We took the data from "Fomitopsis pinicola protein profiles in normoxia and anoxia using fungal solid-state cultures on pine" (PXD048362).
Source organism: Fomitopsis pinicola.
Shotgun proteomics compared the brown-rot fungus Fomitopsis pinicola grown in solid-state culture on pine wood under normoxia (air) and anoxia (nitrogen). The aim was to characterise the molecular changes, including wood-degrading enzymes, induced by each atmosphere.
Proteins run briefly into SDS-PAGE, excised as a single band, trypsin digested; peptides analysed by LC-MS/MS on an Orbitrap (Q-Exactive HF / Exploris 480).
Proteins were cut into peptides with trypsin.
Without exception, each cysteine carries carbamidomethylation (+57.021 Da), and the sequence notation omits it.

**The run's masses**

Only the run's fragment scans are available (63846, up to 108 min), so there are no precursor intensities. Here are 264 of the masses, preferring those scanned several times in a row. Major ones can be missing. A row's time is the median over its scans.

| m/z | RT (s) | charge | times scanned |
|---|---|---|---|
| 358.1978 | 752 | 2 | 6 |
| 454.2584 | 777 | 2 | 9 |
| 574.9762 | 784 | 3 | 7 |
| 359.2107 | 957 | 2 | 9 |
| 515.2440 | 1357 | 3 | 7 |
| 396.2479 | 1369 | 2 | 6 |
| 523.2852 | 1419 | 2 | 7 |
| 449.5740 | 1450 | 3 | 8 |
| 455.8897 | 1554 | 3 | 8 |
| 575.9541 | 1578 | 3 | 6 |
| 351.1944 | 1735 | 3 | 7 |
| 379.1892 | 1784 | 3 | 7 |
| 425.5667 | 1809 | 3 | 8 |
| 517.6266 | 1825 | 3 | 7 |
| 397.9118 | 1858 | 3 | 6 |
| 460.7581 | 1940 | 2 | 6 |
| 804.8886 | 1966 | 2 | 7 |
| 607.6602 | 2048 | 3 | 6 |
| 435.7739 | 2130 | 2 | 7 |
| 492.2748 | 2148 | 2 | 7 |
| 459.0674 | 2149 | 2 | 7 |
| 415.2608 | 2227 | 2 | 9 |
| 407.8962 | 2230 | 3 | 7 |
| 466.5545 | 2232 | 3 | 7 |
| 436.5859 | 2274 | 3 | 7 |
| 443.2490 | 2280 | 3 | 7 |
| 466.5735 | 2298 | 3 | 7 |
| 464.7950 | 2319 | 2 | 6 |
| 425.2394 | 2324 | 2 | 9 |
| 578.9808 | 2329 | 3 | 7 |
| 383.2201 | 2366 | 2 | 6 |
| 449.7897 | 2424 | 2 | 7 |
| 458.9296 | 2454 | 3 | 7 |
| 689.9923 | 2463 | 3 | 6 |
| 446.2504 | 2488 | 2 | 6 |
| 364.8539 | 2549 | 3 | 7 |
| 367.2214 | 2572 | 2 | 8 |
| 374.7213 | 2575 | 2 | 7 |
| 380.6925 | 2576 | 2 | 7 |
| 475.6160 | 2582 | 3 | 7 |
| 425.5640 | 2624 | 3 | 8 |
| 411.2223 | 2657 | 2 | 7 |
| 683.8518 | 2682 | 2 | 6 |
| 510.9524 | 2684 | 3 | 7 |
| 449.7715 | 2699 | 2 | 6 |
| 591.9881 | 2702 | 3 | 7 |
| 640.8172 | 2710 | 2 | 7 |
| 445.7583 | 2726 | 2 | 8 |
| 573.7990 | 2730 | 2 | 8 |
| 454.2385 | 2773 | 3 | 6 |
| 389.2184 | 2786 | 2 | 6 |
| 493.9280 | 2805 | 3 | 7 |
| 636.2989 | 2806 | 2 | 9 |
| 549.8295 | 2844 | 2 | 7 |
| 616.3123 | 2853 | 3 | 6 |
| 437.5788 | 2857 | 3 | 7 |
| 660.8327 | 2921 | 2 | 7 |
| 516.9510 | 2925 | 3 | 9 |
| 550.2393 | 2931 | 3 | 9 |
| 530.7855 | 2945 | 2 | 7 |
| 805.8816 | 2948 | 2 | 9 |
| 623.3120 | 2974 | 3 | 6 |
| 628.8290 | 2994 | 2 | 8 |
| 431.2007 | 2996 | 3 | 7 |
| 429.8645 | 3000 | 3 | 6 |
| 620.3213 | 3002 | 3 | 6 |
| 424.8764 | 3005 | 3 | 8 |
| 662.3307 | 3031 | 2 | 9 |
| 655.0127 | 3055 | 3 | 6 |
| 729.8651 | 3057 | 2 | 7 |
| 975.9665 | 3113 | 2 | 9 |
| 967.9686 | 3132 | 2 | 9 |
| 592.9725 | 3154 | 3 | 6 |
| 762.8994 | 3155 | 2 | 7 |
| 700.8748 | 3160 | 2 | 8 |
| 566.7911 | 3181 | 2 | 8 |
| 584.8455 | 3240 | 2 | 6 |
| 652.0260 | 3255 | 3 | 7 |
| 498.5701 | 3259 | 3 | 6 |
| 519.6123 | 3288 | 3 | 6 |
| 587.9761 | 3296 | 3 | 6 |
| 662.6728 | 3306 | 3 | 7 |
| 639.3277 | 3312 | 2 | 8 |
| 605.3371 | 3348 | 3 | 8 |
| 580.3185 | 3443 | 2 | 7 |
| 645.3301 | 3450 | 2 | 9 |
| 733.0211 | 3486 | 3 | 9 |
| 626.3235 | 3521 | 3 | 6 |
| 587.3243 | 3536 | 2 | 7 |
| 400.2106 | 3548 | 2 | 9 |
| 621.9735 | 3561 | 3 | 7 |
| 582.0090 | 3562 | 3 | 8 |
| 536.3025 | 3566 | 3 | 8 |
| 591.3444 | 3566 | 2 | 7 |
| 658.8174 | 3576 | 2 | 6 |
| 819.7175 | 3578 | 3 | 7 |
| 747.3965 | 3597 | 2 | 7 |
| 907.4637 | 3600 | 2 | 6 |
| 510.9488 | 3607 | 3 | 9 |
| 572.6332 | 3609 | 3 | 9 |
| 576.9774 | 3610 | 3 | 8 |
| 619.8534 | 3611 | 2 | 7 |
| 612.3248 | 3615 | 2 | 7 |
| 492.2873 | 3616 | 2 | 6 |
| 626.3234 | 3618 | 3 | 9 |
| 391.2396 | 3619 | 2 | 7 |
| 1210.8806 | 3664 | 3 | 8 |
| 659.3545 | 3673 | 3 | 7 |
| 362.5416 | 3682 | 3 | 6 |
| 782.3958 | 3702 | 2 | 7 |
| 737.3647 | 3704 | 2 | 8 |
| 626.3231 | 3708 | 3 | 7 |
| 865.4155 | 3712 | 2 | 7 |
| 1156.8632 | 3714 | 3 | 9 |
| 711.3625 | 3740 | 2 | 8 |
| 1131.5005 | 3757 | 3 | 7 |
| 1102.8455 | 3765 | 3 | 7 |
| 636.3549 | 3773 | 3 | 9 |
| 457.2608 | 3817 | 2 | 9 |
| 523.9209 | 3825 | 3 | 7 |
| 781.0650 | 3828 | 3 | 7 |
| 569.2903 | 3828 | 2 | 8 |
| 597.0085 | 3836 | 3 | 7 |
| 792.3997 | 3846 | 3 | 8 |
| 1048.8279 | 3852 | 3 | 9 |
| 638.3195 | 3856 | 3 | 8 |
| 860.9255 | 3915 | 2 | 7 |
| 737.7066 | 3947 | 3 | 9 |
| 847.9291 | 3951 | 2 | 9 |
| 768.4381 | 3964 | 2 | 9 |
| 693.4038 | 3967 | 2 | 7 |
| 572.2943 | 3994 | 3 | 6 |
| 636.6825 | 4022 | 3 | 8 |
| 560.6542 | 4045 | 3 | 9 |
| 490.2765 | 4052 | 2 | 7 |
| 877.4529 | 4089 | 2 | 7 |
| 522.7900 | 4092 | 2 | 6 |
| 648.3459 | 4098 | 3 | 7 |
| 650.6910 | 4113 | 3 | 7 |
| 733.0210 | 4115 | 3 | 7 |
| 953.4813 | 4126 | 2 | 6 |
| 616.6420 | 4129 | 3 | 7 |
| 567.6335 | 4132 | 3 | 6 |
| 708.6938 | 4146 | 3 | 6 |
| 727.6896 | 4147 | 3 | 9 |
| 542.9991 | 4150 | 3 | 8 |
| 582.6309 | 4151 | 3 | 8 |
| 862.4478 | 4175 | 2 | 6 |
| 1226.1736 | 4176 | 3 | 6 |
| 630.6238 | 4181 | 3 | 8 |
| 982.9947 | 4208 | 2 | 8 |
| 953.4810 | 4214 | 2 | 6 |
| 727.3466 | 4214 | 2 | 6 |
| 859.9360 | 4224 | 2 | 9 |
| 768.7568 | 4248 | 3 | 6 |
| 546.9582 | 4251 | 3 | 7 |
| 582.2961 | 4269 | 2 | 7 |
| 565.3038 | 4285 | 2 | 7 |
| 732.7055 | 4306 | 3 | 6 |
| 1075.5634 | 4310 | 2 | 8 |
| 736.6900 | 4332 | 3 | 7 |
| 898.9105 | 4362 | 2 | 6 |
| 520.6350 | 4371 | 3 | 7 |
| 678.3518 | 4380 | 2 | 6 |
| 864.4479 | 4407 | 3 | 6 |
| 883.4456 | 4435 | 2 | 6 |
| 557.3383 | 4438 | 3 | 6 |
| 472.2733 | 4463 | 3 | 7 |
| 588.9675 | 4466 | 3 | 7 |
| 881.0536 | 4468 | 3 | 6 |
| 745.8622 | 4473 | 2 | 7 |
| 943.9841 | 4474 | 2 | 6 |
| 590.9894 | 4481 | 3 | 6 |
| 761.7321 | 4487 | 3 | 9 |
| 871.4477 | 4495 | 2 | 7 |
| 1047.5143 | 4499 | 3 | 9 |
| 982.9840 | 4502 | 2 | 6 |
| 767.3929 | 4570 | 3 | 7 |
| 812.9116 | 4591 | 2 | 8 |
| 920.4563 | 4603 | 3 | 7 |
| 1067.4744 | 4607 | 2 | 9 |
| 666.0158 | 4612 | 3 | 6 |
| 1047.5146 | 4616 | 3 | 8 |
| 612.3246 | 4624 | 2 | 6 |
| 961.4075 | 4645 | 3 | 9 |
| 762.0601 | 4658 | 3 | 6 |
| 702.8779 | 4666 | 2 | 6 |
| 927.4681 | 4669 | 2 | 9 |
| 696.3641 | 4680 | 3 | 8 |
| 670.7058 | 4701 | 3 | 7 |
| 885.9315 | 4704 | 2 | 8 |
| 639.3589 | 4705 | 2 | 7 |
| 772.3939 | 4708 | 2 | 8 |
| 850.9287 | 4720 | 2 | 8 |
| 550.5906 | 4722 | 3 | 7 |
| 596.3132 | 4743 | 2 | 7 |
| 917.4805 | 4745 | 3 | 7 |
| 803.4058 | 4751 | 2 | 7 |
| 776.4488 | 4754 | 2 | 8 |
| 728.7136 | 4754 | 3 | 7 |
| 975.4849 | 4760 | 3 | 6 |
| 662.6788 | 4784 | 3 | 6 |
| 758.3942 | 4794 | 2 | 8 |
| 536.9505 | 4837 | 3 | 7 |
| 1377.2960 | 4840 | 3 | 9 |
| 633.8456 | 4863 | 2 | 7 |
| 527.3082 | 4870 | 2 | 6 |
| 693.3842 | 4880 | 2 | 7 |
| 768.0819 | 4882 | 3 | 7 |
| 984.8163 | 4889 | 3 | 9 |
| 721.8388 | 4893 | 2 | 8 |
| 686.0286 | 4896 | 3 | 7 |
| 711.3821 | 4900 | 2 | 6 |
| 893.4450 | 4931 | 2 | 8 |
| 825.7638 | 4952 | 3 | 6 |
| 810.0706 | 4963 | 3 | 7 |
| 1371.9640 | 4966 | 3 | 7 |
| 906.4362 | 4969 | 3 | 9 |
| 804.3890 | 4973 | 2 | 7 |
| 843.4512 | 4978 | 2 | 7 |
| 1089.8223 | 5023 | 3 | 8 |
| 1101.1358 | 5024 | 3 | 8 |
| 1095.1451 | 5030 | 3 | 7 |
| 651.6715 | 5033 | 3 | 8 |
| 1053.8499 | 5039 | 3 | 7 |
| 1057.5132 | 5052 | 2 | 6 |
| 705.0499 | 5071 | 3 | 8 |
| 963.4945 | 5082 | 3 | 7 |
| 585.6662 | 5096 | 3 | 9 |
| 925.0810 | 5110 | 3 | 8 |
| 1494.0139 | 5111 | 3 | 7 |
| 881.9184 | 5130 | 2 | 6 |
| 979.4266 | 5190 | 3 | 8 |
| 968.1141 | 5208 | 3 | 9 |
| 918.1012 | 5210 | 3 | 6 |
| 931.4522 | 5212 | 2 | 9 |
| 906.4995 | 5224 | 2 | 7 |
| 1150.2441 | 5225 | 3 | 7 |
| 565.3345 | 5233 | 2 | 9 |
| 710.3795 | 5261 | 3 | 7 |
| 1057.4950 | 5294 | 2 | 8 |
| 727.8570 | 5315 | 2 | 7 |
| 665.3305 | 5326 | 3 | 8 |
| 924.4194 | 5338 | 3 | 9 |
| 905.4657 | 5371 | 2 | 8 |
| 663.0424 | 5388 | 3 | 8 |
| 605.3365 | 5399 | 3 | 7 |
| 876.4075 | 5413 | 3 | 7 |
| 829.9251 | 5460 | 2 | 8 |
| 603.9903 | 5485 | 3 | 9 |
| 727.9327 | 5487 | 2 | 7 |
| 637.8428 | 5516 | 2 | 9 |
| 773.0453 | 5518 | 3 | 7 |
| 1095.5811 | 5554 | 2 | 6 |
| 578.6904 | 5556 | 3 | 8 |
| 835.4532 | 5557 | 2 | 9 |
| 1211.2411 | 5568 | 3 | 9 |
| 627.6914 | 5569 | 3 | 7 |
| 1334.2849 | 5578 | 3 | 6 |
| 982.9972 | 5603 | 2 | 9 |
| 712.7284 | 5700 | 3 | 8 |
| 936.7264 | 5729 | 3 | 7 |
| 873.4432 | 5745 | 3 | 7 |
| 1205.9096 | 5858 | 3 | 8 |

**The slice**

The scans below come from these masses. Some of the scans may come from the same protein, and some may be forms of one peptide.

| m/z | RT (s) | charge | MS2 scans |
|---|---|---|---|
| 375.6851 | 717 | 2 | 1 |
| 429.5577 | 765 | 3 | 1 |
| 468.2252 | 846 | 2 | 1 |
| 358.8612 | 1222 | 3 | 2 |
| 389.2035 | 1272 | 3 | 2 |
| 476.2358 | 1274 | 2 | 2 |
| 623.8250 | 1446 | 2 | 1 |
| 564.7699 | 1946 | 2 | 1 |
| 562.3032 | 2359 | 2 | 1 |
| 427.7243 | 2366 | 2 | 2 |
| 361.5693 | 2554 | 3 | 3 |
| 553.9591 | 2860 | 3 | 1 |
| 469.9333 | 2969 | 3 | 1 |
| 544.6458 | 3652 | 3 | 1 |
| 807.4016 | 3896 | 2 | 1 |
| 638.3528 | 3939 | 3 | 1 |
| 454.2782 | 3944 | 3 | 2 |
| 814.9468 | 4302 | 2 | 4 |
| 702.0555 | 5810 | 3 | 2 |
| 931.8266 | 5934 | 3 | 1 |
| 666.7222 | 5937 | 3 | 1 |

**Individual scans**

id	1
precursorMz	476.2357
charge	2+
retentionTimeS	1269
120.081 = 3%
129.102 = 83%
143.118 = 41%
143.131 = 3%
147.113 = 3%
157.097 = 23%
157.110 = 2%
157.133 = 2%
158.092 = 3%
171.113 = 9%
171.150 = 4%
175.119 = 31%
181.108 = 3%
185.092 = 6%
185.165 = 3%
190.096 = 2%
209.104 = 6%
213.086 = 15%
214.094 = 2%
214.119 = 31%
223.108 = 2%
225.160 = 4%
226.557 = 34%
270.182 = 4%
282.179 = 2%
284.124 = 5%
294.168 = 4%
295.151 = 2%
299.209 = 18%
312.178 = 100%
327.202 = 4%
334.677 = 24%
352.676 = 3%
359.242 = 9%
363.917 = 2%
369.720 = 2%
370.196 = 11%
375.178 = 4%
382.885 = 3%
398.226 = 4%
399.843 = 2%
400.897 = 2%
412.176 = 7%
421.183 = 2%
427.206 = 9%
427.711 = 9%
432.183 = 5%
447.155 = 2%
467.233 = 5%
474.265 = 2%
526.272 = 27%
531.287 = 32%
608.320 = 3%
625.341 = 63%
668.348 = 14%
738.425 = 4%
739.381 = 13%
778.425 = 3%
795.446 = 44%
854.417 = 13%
Fragment matches:
- y(1), 175.119
- y(3), 359.242
- y(4), 474.265
- y(5), 531.287
- y(6), 668.348
- y(6)(2+), 334.677
- y(7), 739.381
- y(7)(2+), 370.196
- y(8), 854.417
- y(8)(2+), 427.711
- b(2), 213.086
- b(3), 284.124
- b(4), 421.183
- y(1)-H2O, 157.110
- y(1)-NH3, 158.092
- a(2), 185.092
- precursor-H2O(2+), 467.233
Sequences that fit:
- PDAHGDLAR (almost certain, 99%)
Source protein: methylmalonate-semialdehyde dehydrogenase (CoA acylating) (FOMPIDRAFT_1141209, S8EI46, Fomitopsis schrenkii)

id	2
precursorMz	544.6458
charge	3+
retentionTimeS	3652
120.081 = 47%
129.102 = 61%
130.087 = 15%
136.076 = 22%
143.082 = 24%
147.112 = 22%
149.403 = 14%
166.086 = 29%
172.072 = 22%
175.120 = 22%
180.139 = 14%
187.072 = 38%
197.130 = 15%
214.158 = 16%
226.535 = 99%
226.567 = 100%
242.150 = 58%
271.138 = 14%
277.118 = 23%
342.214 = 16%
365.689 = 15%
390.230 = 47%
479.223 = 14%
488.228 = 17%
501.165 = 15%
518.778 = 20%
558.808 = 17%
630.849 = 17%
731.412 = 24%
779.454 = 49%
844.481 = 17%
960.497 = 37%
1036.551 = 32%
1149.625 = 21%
Fragment matches:
- y(1), 175.120
- y(7), 779.454
- y(7)(2+), 390.230
- y(10), 1036.551
- y(10)(2+), 518.778
- y(11), 1149.625
- b(2), 143.082
- b(3), 242.150
- y(12)-NH3(2+), 630.849
- a(3), 214.158
Sequences that fit:
- AAVLQLGEAPGHLLSR (highly likely, 90%)
Source protein: Zn(2)-C6 fungal-type domain-containing protein (FOMPIDRAFT_1112959, S8FUB3, Fomitopsis schrenkii)

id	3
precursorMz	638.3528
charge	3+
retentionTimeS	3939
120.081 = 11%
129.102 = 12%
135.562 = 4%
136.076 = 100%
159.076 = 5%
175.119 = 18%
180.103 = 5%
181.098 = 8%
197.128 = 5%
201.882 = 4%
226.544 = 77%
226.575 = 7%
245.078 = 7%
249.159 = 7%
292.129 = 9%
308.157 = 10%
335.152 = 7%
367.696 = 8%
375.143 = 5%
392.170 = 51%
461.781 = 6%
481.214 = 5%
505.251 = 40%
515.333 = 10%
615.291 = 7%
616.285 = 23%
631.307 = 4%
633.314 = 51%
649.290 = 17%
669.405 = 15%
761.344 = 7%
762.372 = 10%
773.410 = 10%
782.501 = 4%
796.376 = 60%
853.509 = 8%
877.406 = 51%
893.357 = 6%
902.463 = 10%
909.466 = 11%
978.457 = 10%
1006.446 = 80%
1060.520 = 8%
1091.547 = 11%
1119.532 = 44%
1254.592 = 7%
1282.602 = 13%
Fragment matches:
- y(1), 175.119
- y(5), 515.333
- y(7), 773.410
- y(8), 902.463
- y(10), 1060.520
- b(6), 669.405
- b(7), 782.501
- b(8), 853.509
- b(9)-H2O(2+), 461.781
Sequences that fit:
- QRITGLIASAEEEGGIIR (highly likely, 90%)
Source protein: methylmalonate-semialdehyde dehydrogenase (CoA acylating) (FOMPIDRAFT_1141209, S8EI46, Fomitopsis schrenkii)
Likely interfering peptide: AYREEIDELYQLGCR (3+), giving y(2) 335.152, y(3) 392.170, y(4) 505.251, y(5) 633.314, b(5) 649.290, y(6) 796.376, b(7) 877.406, y(7) 909.466, b(8) 1006.446, b(9) 1119.532, b(10) 1282.602

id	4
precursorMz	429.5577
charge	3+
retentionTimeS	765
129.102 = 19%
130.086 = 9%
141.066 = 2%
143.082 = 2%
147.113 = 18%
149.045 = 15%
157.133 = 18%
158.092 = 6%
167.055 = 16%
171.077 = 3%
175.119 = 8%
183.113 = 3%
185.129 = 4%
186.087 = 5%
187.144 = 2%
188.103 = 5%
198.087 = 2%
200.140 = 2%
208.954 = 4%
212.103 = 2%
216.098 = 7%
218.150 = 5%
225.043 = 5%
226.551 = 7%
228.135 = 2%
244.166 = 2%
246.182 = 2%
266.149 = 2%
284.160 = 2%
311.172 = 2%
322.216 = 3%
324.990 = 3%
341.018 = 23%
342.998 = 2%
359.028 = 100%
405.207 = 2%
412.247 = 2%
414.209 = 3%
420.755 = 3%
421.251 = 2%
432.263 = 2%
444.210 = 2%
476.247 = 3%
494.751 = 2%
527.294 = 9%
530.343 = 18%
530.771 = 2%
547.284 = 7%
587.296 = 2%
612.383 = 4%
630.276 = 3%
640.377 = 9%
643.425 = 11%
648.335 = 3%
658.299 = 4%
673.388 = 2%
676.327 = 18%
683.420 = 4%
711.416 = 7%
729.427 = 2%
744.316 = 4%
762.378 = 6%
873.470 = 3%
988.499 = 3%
Fragment matches:
- y(1), 147.113
- y(2), 246.182
- y(6), 673.388
- y(8), 873.470
- y(9), 988.499
- y(9)(2+), 494.751
- y(11)(2+), 587.296
- b(2), 228.135
- y(1)-H2O, 129.102
- y(1)-NH3, 130.086
- a(2), 200.140
Sequences that fit:
- INADAEKDPSVK (highly likely, 90%)
Source protein: arginine--tRNA ligase (FOMPIDRAFT_1119011, S8FVF7, Fomitopsis schrenkii)

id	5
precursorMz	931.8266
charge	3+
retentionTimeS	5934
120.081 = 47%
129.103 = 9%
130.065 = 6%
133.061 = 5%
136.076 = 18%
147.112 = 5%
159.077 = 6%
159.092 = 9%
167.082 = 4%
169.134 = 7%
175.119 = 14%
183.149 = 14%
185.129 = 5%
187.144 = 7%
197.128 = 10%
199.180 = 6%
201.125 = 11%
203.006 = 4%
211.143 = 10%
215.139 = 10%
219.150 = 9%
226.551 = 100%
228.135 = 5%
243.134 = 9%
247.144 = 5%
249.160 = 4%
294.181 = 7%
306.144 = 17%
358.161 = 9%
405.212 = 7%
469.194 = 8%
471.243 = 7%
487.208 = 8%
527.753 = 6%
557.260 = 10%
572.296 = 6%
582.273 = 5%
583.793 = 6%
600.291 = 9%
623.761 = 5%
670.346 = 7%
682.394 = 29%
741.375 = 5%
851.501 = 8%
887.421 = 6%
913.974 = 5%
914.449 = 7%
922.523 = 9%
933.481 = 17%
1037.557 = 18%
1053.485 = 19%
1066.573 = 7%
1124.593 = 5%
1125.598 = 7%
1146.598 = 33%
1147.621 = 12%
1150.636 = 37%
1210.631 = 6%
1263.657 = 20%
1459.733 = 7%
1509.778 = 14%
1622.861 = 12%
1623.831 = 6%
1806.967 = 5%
Fragment matches:
- y(1), 147.112
- y(4), 405.212
- y(9), 1053.485
- y(10)(2+), 583.793
- y(13), 1459.733
- b(3), 358.161
- b(7), 741.375
- b(11), 1124.593
- y(1)-H2O, 129.103
- y(17)-NH3(2+), 933.481
- a(2), 201.125
- imm F, 120.081
- imm W, 159.092
- b(11)+i, 1125.598
Sequences that fit:
- EVEVGQVGINVPIPVPLPMFSWSGNK (more likely than not, 80%)
- anything else (less likely, 20%)
Source protein: methylmalonate-semialdehyde dehydrogenase (CoA acylating) (FOMPIDRAFT_1141209, S8EI46, Fomitopsis schrenkii), if the peptide is right

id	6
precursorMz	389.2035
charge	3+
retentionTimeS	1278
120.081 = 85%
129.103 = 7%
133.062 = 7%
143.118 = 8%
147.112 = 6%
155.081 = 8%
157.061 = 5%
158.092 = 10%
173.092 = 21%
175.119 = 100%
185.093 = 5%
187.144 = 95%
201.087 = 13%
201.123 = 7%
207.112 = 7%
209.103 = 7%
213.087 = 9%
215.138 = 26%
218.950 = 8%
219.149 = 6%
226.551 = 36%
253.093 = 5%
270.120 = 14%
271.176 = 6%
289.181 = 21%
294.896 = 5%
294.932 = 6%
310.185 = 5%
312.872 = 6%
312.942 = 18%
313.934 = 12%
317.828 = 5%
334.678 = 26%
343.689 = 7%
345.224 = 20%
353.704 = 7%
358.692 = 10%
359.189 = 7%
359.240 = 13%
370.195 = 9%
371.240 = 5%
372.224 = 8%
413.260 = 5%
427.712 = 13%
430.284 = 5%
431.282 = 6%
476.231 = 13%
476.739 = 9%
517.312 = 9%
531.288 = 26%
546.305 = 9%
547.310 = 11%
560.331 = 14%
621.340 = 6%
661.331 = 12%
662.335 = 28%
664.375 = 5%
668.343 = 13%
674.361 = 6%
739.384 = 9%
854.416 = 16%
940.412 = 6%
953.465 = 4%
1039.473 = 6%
Compared with scan 1, the neutral mass is about 214.13 Da heavier. The peaks in common include scan 1's y(3), y(5), y(6), y(6)(2+), y(7), y(7)(2+), y(8) and y(8)(2+).
Fragment matches:
- y(1), 175.119
- y(3), 359.240
- y(5), 531.288
- y(6), 668.343
- y(6)(2+), 334.678
- y(7), 739.384
- y(7)(2+), 370.195
- y(8), 854.416
- y(8)(2+), 427.712
- y(9)(2+), 476.231
- y(9)(3+), 317.828
- b(2), 215.138
- y(1)-NH3, 158.092
- a(2), 187.144
Sequences that fit:
- TLPDAHGDLAR (almost certain, 99%)
Source protein: methylmalonate-semialdehyde dehydrogenase (CoA acylating) (FOMPIDRAFT_1141209, S8EI46, Fomitopsis schrenkii)

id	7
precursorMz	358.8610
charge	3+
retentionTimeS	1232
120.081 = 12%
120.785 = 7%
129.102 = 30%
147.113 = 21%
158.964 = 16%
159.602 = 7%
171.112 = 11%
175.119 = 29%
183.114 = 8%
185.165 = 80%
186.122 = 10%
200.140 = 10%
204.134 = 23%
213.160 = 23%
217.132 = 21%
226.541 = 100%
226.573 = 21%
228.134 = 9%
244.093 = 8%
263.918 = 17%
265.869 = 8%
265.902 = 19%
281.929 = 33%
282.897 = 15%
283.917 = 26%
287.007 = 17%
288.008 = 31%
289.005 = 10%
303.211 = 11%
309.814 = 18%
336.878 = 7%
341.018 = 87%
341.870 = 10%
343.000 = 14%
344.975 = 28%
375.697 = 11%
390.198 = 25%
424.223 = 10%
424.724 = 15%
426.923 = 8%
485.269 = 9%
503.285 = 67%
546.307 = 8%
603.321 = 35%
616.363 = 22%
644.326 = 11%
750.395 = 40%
Fragment matches:
- y(1), 175.119
- y(2), 303.211
- y(4), 546.307
- y(5), 603.321
- y(6), 750.395
- y(6)(2+), 375.697
- y(7)(2+), 424.223
- b(2), 228.134
- a(2), 200.140
- imm F, 120.081
Sequences that fit:
- INPFGNEKR (almost certain, 99%)
Source protein: Protein kinase domain-containing protein (FOMPIDRAFT_86274, S8EUX0, Fomitopsis schrenkii)

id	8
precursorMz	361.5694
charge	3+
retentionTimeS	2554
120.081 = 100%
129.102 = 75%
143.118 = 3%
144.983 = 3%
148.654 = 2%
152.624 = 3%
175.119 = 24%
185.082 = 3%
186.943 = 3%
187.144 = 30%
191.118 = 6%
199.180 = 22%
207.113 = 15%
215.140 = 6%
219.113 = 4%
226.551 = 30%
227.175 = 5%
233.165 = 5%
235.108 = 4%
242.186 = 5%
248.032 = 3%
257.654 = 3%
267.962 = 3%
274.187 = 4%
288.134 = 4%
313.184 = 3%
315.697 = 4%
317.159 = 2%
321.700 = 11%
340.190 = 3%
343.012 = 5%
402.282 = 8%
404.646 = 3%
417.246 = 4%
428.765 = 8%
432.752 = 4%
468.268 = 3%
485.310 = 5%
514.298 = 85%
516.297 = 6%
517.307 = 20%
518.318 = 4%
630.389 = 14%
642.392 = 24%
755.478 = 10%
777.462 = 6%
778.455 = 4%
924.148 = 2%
Fragment matches:
- y(1), 175.119
- y(3), 417.246
- y(4), 514.298
- y(4)(2+), 257.654
- y(5), 642.392
- y(5)(2+), 321.700
- y(6), 755.478
- y(7)(2+), 428.765
- y(8)(2+), 485.310
- b(2), 227.175
- y(5)-NH3(2+), 313.184
- a(2), 199.180
- internal-PLE, 340.190
Sequences that fit:
- LLTLKPLER (almost certain, 99%)
Source protein: arginine--tRNA ligase (FOMPIDRAFT_1119011, S8FVF7, Fomitopsis schrenkii)
Likely interfering peptide: FASFIDKVR (3+), giving b(2) 219.113, y(2) 274.187, y(3) 402.282, y(4) 517.307, y(5) 630.389, y(6) 777.462

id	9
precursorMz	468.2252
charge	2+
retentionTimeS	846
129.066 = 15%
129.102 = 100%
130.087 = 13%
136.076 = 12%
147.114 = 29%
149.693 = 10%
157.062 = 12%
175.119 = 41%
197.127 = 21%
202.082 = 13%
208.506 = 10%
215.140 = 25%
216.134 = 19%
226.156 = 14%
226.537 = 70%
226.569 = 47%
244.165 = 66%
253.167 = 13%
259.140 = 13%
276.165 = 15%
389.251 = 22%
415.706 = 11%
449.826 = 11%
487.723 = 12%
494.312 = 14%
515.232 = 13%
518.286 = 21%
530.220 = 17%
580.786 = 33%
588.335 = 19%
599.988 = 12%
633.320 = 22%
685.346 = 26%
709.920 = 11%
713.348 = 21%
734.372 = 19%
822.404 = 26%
Fragment matches:
- y(1), 175.119
- y(2), 276.165
- y(3), 389.251
- y(4), 518.286
- y(5), 633.320
- y(6), 734.372
- b(2), 202.082
- y(2)-NH3, 259.140
- y(7)-H2O(2+), 415.706
Sequences that fit:
- SNTDELTR (almost certain, 99%)
Source protein: Protein kinase domain-containing protein (FOMPIDRAFT_86274, S8EUX0, Fomitopsis schrenkii)

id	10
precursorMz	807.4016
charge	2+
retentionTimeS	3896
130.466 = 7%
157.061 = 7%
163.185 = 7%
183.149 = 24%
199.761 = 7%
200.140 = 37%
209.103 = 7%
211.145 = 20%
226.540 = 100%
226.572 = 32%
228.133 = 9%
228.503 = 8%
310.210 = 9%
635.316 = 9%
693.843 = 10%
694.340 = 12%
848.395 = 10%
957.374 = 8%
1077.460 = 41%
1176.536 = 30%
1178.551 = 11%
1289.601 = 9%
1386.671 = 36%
Fragment matches:
- y(6), 848.395
- y(9), 1077.460
- y(10), 1176.536
- y(11), 1289.601
- y(12), 1386.671
- y(12)(2+), 693.843
- b(2), 228.133
- a(2), 200.140
- internal-PL-CO, 183.149
- internal-PL, 211.145
- internal-VPL, 310.210
- y(12)(2+)+i, 694.340
Sequences that fit:
- QVPLVGGDYYPSYR (highly likely, 90%)
Source protein: Protein kinase domain-containing protein (FOMPIDRAFT_86274, S8EUX0, Fomitopsis schrenkii)

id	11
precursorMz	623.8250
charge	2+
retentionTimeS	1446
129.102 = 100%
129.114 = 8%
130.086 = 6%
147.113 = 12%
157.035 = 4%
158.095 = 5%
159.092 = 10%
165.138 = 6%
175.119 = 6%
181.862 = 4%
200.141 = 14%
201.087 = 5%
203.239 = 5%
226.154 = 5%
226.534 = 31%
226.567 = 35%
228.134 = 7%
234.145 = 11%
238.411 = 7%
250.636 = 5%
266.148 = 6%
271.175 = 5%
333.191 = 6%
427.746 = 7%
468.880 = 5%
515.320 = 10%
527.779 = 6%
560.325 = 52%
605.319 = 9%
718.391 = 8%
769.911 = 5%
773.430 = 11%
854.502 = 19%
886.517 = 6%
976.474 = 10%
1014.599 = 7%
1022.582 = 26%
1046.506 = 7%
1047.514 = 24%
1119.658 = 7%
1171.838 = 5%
Fragment matches:
- y(1), 147.113
- y(2), 333.191
- y(6), 718.391
- y(8), 976.474
- y(9), 1047.514
- b(2), 200.141
- b(3), 271.175
- y(1)-H2O, 129.102
- y(1)-NH3, 130.086
- imm W, 159.092
Sequences that fit:
- AKAEELSANWK (almost certain, 99%)
Source protein: methylmalonate-semialdehyde dehydrogenase (CoA acylating) (FOMPIDRAFT_1141209, S8EI46, Fomitopsis schrenkii)

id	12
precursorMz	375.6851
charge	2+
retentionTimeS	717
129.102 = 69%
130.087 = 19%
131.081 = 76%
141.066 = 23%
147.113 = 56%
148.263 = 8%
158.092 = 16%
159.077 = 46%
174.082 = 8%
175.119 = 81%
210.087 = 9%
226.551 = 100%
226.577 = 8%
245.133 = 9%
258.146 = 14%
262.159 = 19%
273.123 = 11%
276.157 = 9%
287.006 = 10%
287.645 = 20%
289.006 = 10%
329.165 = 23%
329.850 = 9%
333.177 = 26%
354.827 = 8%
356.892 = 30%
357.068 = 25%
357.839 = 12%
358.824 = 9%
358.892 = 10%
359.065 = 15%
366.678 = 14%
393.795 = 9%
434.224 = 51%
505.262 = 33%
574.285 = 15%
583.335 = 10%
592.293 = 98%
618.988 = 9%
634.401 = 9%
Fragment matches:
- y(1), 147.113
- y(2), 276.157
- y(3), 333.177
- y(4), 434.224
- y(5), 505.262
- y(6), 592.293
- b(2), 159.077
- y(1)-H2O, 129.102
- y(1)-NH3, 130.087
- y(2)-H2O, 258.146
- y(6)-H2O, 574.285
- y(6)-H2O(2+), 287.645
- b(2)-H2O, 141.066
- a(2), 131.081
- precursor-H2O(2+), 366.678
Sequences that fit:
- GTSATGEK (almost certain, 99%)
Source protein: methylmalonate-semialdehyde dehydrogenase (CoA acylating) (FOMPIDRAFT_1141209, S8EI46, Fomitopsis schrenkii)

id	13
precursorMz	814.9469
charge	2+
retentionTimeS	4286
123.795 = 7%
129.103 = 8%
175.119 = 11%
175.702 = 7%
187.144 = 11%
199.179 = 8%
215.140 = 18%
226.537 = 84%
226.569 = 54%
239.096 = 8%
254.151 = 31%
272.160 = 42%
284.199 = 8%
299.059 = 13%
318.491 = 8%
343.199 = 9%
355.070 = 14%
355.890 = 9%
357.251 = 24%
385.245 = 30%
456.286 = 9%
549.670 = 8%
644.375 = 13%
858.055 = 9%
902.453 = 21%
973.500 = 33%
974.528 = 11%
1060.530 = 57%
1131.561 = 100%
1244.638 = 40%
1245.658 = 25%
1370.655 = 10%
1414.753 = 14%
Against scan 3, this peptide measures about 284.16 Da lighter. Shared peaks include scan 3's y(1), y(8) and y(10). Moved by the same mass: that scan's b(6) to 385.245 (b(4) here).
Fragment matches:
- y(1), 175.119
- y(6), 644.375
- y(8), 902.453
- y(9), 973.500
- y(10), 1060.530
- y(11), 1131.561
- y(12), 1244.638
- y(14), 1414.753
- b(2), 215.140
- b(3), 272.160
- b(4), 385.245
- b(3)-H2O, 254.151
- a(2), 187.144
- a(4), 357.251
- internal-GLI, 284.199
- internal-IASA, 343.199
Sequences that fit:
- ITGLIASAEEEGGIIR (almost certain, 99%)
Source protein: methylmalonate-semialdehyde dehydrogenase (CoA acylating) (FOMPIDRAFT_1141209, S8EI46, Fomitopsis schrenkii)

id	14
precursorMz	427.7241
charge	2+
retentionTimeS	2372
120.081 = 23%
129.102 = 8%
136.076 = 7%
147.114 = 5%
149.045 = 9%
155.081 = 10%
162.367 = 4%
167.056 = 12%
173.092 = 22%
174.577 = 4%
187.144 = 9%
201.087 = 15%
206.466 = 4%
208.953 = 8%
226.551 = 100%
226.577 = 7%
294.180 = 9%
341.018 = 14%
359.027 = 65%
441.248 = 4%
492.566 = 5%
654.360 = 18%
Fragment matches:
- y(1), 147.114
- y(2), 294.180
- y(3), 441.248
- y(6), 654.360
- b(2), 201.087
- y(1)-H2O, 129.102
- a(2), 173.092
- imm F, 120.081
Sequences that fit:
- AEAAAFFK (almost certain, 99%)
Source protein: arginine--tRNA ligase (FOMPIDRAFT_1119011, S8FVF7, Fomitopsis schrenkii)

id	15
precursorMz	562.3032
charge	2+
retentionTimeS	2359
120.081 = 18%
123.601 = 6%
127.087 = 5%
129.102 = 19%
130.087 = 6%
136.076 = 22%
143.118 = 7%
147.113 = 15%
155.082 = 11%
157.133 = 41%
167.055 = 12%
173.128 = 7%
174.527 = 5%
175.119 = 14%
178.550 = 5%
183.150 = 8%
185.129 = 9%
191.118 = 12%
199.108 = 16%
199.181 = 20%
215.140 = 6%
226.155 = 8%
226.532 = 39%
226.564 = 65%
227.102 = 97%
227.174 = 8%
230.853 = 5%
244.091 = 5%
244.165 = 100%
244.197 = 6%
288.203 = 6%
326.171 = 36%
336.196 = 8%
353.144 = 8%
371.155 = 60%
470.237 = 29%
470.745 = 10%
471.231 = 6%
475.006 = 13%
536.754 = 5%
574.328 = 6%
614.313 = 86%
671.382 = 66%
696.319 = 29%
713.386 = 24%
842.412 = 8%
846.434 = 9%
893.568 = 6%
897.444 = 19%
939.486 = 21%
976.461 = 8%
Fragment matches:
- y(1), 147.113
- y(2), 244.165
- y(6), 614.313
- y(7), 713.386
- y(8), 842.412
- y(9), 939.486
- y(9)(2+), 470.237
- b(2), 185.129
- y(1)-H2O, 129.102
- y(1)-NH3, 130.087
- y(2)-H2O, 226.155
- a(2), 157.133
- internal-PEV, 326.171
- internal-PGTD, 371.155
Sequences that fit:
- ALPEVPGTDPK (almost certain, 99%)
Source protein: arginine--tRNA ligase (FOMPIDRAFT_1119011, S8FVF7, Fomitopsis schrenkii)

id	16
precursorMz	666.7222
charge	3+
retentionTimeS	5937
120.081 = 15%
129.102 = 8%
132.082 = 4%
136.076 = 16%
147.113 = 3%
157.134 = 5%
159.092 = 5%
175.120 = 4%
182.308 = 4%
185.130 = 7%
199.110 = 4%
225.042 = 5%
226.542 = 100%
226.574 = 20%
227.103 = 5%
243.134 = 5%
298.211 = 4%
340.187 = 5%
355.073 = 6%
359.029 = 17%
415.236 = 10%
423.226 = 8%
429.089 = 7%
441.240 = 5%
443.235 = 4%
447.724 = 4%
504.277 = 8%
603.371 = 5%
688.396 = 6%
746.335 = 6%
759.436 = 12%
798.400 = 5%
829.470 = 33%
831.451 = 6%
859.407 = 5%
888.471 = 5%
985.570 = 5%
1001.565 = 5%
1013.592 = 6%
Fragment matches:
- y(1), 147.113
- y(5), 603.371
- y(7), 829.470
- y(7)(2+), 415.236
- y(9), 1013.592
- b(2), 185.130
- b(3), 298.211
- b(9), 985.570
- y(1)-H2O, 129.102
- a(2), 157.134
- internal-LPE, 340.187
- imm F, 120.081
Sequences that fit:
- IAIAQFLVEALPELTIEK (highly likely, 90%)
Source protein: arginine--tRNA ligase (FOMPIDRAFT_1119011, S8FVF7, Fomitopsis schrenkii)
Likely interfering peptide: GHFDEVLSLLEAALSLER (3+), giving y(1) 175.120, y(4) 504.277, y(6) 688.396, y(7) 759.436, y(9) 1001.565

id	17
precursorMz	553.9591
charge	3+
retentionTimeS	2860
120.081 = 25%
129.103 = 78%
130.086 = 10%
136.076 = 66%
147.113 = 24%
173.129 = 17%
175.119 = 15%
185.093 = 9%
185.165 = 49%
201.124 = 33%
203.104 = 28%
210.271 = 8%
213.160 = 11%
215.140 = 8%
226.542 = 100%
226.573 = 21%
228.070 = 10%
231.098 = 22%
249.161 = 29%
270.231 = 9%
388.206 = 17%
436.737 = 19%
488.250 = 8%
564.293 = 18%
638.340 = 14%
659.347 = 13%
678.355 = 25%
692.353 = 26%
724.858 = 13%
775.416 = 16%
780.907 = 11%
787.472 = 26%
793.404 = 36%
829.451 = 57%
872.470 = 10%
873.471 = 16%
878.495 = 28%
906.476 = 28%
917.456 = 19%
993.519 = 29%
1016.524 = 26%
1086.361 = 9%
Fragment matches:
- y(1), 147.113
- y(3)(2+), 173.129
- y(8), 917.456
- y(9), 1016.524
- y(11)(2+), 638.340
- y(14)(2+), 780.907
- b(2), 213.160
- y(1)-H2O, 129.103
- y(1)-NH3, 130.086
- y(10)-NH3(2+), 564.293
- a(2), 185.165
Sequences that fit:
- VLGDMKVDEAEQVVK (almost certain, 99%)
Source protein: Hsp90 chaperone protein kinase-targeting subunit (FOMPIDRAFT_1026086, S8EYZ3, Fomitopsis schrenkii)

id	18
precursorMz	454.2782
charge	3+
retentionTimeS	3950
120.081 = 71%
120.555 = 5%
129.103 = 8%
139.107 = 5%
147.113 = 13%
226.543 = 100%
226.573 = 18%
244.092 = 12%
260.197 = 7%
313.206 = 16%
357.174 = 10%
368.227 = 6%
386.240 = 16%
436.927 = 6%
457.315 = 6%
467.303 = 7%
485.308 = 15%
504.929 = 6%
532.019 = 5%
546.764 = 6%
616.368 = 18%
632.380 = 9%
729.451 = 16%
Fragment matches:
- y(1), 147.113
- y(2), 260.197
- y(5), 616.368
- y(6), 729.451
- b(4), 386.240
- b(5), 485.308
- b(6), 632.380
- y(1)-H2O, 129.103
- b(4)-H2O, 368.227
- a(5), 457.315
- internal-DQ, 244.092
- internal-LDQ, 357.174
- imm F, 120.081
Sequences that fit:
- KGTVVFLDQIIK (almost certain, 99%)
Source protein: arginine--tRNA ligase (FOMPIDRAFT_1119011, S8FVF7, Fomitopsis schrenkii)

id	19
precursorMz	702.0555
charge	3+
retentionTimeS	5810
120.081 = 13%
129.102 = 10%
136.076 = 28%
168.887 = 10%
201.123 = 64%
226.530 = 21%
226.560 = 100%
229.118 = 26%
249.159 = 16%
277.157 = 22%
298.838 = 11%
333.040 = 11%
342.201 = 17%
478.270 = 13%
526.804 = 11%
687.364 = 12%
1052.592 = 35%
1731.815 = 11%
Fragment matches:
- y(8)(2+), 478.270
- y(9), 1052.592
- y(9)(2+), 526.804
- y(12)(2+), 687.364
- b(2), 229.118
- b(3), 342.201
- y(1)-H2O, 129.102
- a(2), 201.123
- imm Y, 136.076
Sequences that fit:
- DIIYLLGTYPHVVQMTLK (highly likely, 90%)
Source protein: arginine--tRNA ligase (FOMPIDRAFT_1119011, S8FVF7, Fomitopsis schrenkii)

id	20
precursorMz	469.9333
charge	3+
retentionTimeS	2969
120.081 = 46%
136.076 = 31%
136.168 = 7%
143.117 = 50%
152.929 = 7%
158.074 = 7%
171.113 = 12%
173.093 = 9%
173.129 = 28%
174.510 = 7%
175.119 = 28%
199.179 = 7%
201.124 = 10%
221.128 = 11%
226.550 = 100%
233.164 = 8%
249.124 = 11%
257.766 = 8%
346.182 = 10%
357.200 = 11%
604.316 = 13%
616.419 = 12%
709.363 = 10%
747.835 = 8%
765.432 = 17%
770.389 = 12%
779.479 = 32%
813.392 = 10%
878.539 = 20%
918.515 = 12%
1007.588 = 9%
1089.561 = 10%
Fragment matches:
- y(1), 175.119
- y(5), 616.419
- y(6), 779.479
- y(7), 878.539
- y(8), 1007.588
- b(2), 171.113
- a(2), 143.117
- imm Y, 136.076
Sequences that fit:
- VAETEVYSLIKR (almost certain, 99%)
Source protein: Protein kinase domain-containing protein (FOMPIDRAFT_86274, S8EUX0, Fomitopsis schrenkii)

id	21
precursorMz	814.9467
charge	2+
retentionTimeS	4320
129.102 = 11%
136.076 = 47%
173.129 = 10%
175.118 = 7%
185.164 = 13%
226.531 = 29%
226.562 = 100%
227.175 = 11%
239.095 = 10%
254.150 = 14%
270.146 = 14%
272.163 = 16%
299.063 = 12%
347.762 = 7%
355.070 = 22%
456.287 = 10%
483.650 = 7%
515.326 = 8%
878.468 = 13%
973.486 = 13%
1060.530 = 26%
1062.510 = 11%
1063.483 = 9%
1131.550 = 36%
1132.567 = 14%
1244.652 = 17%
Same precursor as scan 13. The peaks in common include scan 13's b(3), y(1), y(9), y(10), y(11) and y(12).
Fragment matches:
- y(1), 175.118
- y(5), 515.326
- y(9), 973.486
- y(10), 1060.530
- y(11), 1131.550
- y(12), 1244.652
- b(3), 272.163
- b(3)-H2O, 254.150
Sequences that fit:
- ITGLIASAEEEGGIIR (highly likely, 90%)
Source protein: methylmalonate-semialdehyde dehydrogenase (CoA acylating) (FOMPIDRAFT_1141209, S8EI46, Fomitopsis schrenkii)

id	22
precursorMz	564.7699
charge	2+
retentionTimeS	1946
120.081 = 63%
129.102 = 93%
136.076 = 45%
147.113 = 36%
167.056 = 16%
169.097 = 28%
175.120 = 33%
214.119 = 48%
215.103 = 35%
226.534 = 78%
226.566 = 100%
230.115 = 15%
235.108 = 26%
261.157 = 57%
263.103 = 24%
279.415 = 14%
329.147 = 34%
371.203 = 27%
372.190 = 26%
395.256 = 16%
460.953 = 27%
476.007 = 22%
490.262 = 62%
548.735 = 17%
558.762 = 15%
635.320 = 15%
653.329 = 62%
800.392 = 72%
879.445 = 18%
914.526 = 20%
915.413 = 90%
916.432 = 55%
Fragment matches:
- y(1), 147.113
- y(2), 261.157
- y(4), 490.262
- y(5), 653.329
- y(6), 800.392
- y(7), 915.413
- b(3), 214.119
- b(4), 329.147
- y(1)-H2O, 129.102
- y(3)-H2O, 371.203
- y(3)-NH3, 372.190
- y(5)-H2O, 635.320
- internal-VD, 215.103
- internal-TQ, 230.115
- internal-DF-CO, 235.108
- internal-DF, 263.103
- imm F, 120.081
- imm Y, 136.076
Sequences that fit:
- GGVDFYTQNK (almost certain, 99%)
Source protein: methylmalonate-semialdehyde dehydrogenase (CoA acylating) (FOMPIDRAFT_1141209, S8EI46, Fomitopsis schrenkii)

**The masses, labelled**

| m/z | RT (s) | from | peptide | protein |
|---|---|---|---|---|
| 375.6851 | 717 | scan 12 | GTSATGEK | methylmalonate-semialdehyde dehydrogenase (CoA acylating) (S8EI46) |
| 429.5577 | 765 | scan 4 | INADAEKDPSVK | arginine--tRNA ligase (S8FVF7) |
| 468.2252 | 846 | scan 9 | SNTDELTR | Protein kinase domain-containing protein (S8EUX0) |
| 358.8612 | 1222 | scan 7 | INPFGNEKR | Protein kinase domain-containing protein (S8EUX0) |
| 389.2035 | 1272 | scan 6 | TLPDAHGDLAR | methylmalonate-semialdehyde dehydrogenase (CoA acylating) (S8EI46) |
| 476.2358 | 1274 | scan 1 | PDAHGDLAR | methylmalonate-semialdehyde dehydrogenase (CoA acylating) (S8EI46) |
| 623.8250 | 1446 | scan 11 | AKAEELSANWK | methylmalonate-semialdehyde dehydrogenase (CoA acylating) (S8EI46) |
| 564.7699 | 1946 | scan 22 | GGVDFYTQNK | methylmalonate-semialdehyde dehydrogenase (CoA acylating) (S8EI46) |
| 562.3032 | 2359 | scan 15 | ALPEVPGTDPK | arginine--tRNA ligase (S8FVF7) |
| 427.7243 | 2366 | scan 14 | AEAAAFFK | arginine--tRNA ligase (S8FVF7) |
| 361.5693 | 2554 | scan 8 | LLTLKPLER | arginine--tRNA ligase (S8FVF7) |
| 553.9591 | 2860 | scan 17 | VLGDMKVDEAEQVVK | Hsp90 chaperone protein kinase-targeting subunit (S8EYZ3) |
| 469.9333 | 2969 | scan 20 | VAETEVYSLIKR | Protein kinase domain-containing protein (S8EUX0) |
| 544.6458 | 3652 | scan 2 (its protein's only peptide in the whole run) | AAVLQLGEAPGHLLSR | Zn(2)-C6 fungal-type domain-containing protein (S8FUB3) (rests on one peptide) |
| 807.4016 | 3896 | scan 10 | QVPLVGGDYYPSYR | Protein kinase domain-containing protein (S8EUX0) |
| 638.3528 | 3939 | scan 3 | QRITGLIASAEEEGGIIR | methylmalonate-semialdehyde dehydrogenase (CoA acylating) (S8EI46) |
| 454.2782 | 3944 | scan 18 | KGTVVFLDQIIK | arginine--tRNA ligase (S8FVF7) |
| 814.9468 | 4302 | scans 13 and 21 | ITGLIASAEEEGGIIR | methylmalonate-semialdehyde dehydrogenase (CoA acylating) (S8EI46) |
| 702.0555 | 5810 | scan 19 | DIIYLLGTYPHVVQMTLK | arginine--tRNA ligase (S8FVF7) |
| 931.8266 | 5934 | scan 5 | EVEVGQVGINVPIPVPLPMFSWSGNK (uncertain) | methylmalonate-semialdehyde dehydrogenase (CoA acylating) (S8EI46), if the peptide is right |
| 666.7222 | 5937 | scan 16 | IAIAQFLVEALPELTIEK | arginine--tRNA ligase (S8FVF7) |

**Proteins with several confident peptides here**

- Scans 1, 3, 6, 11, 12, 13, 21 and 22: 7 peptides of methylmalonate-semialdehyde dehydrogenase (CoA acylating) (FOMPIDRAFT_1141209, S8EI46, Fomitopsis schrenkii). These scans cover residues 38-56, 147-157, 381-398 and 516-525 of its 549 residues. Scan 5 may belong here too.
- Scans 4, 8, 14, 15, 16, 18 and 19: 7 peptides of arginine--tRNA ligase (FOMPIDRAFT_1119011, S8FVF7, Fomitopsis schrenkii). These scans cover residues 25-35, 44-61, 238-257, 414-425, 529-546 and 602-610 of its 611 residues.
- Scans 7, 9, 10 and 20: 4 peptides of Protein kinase domain-containing protein (FOMPIDRAFT_86274, S8EUX0, Fomitopsis schrenkii). These scans cover residues 77-84, 330-352 and 406-417 of its 817 residues.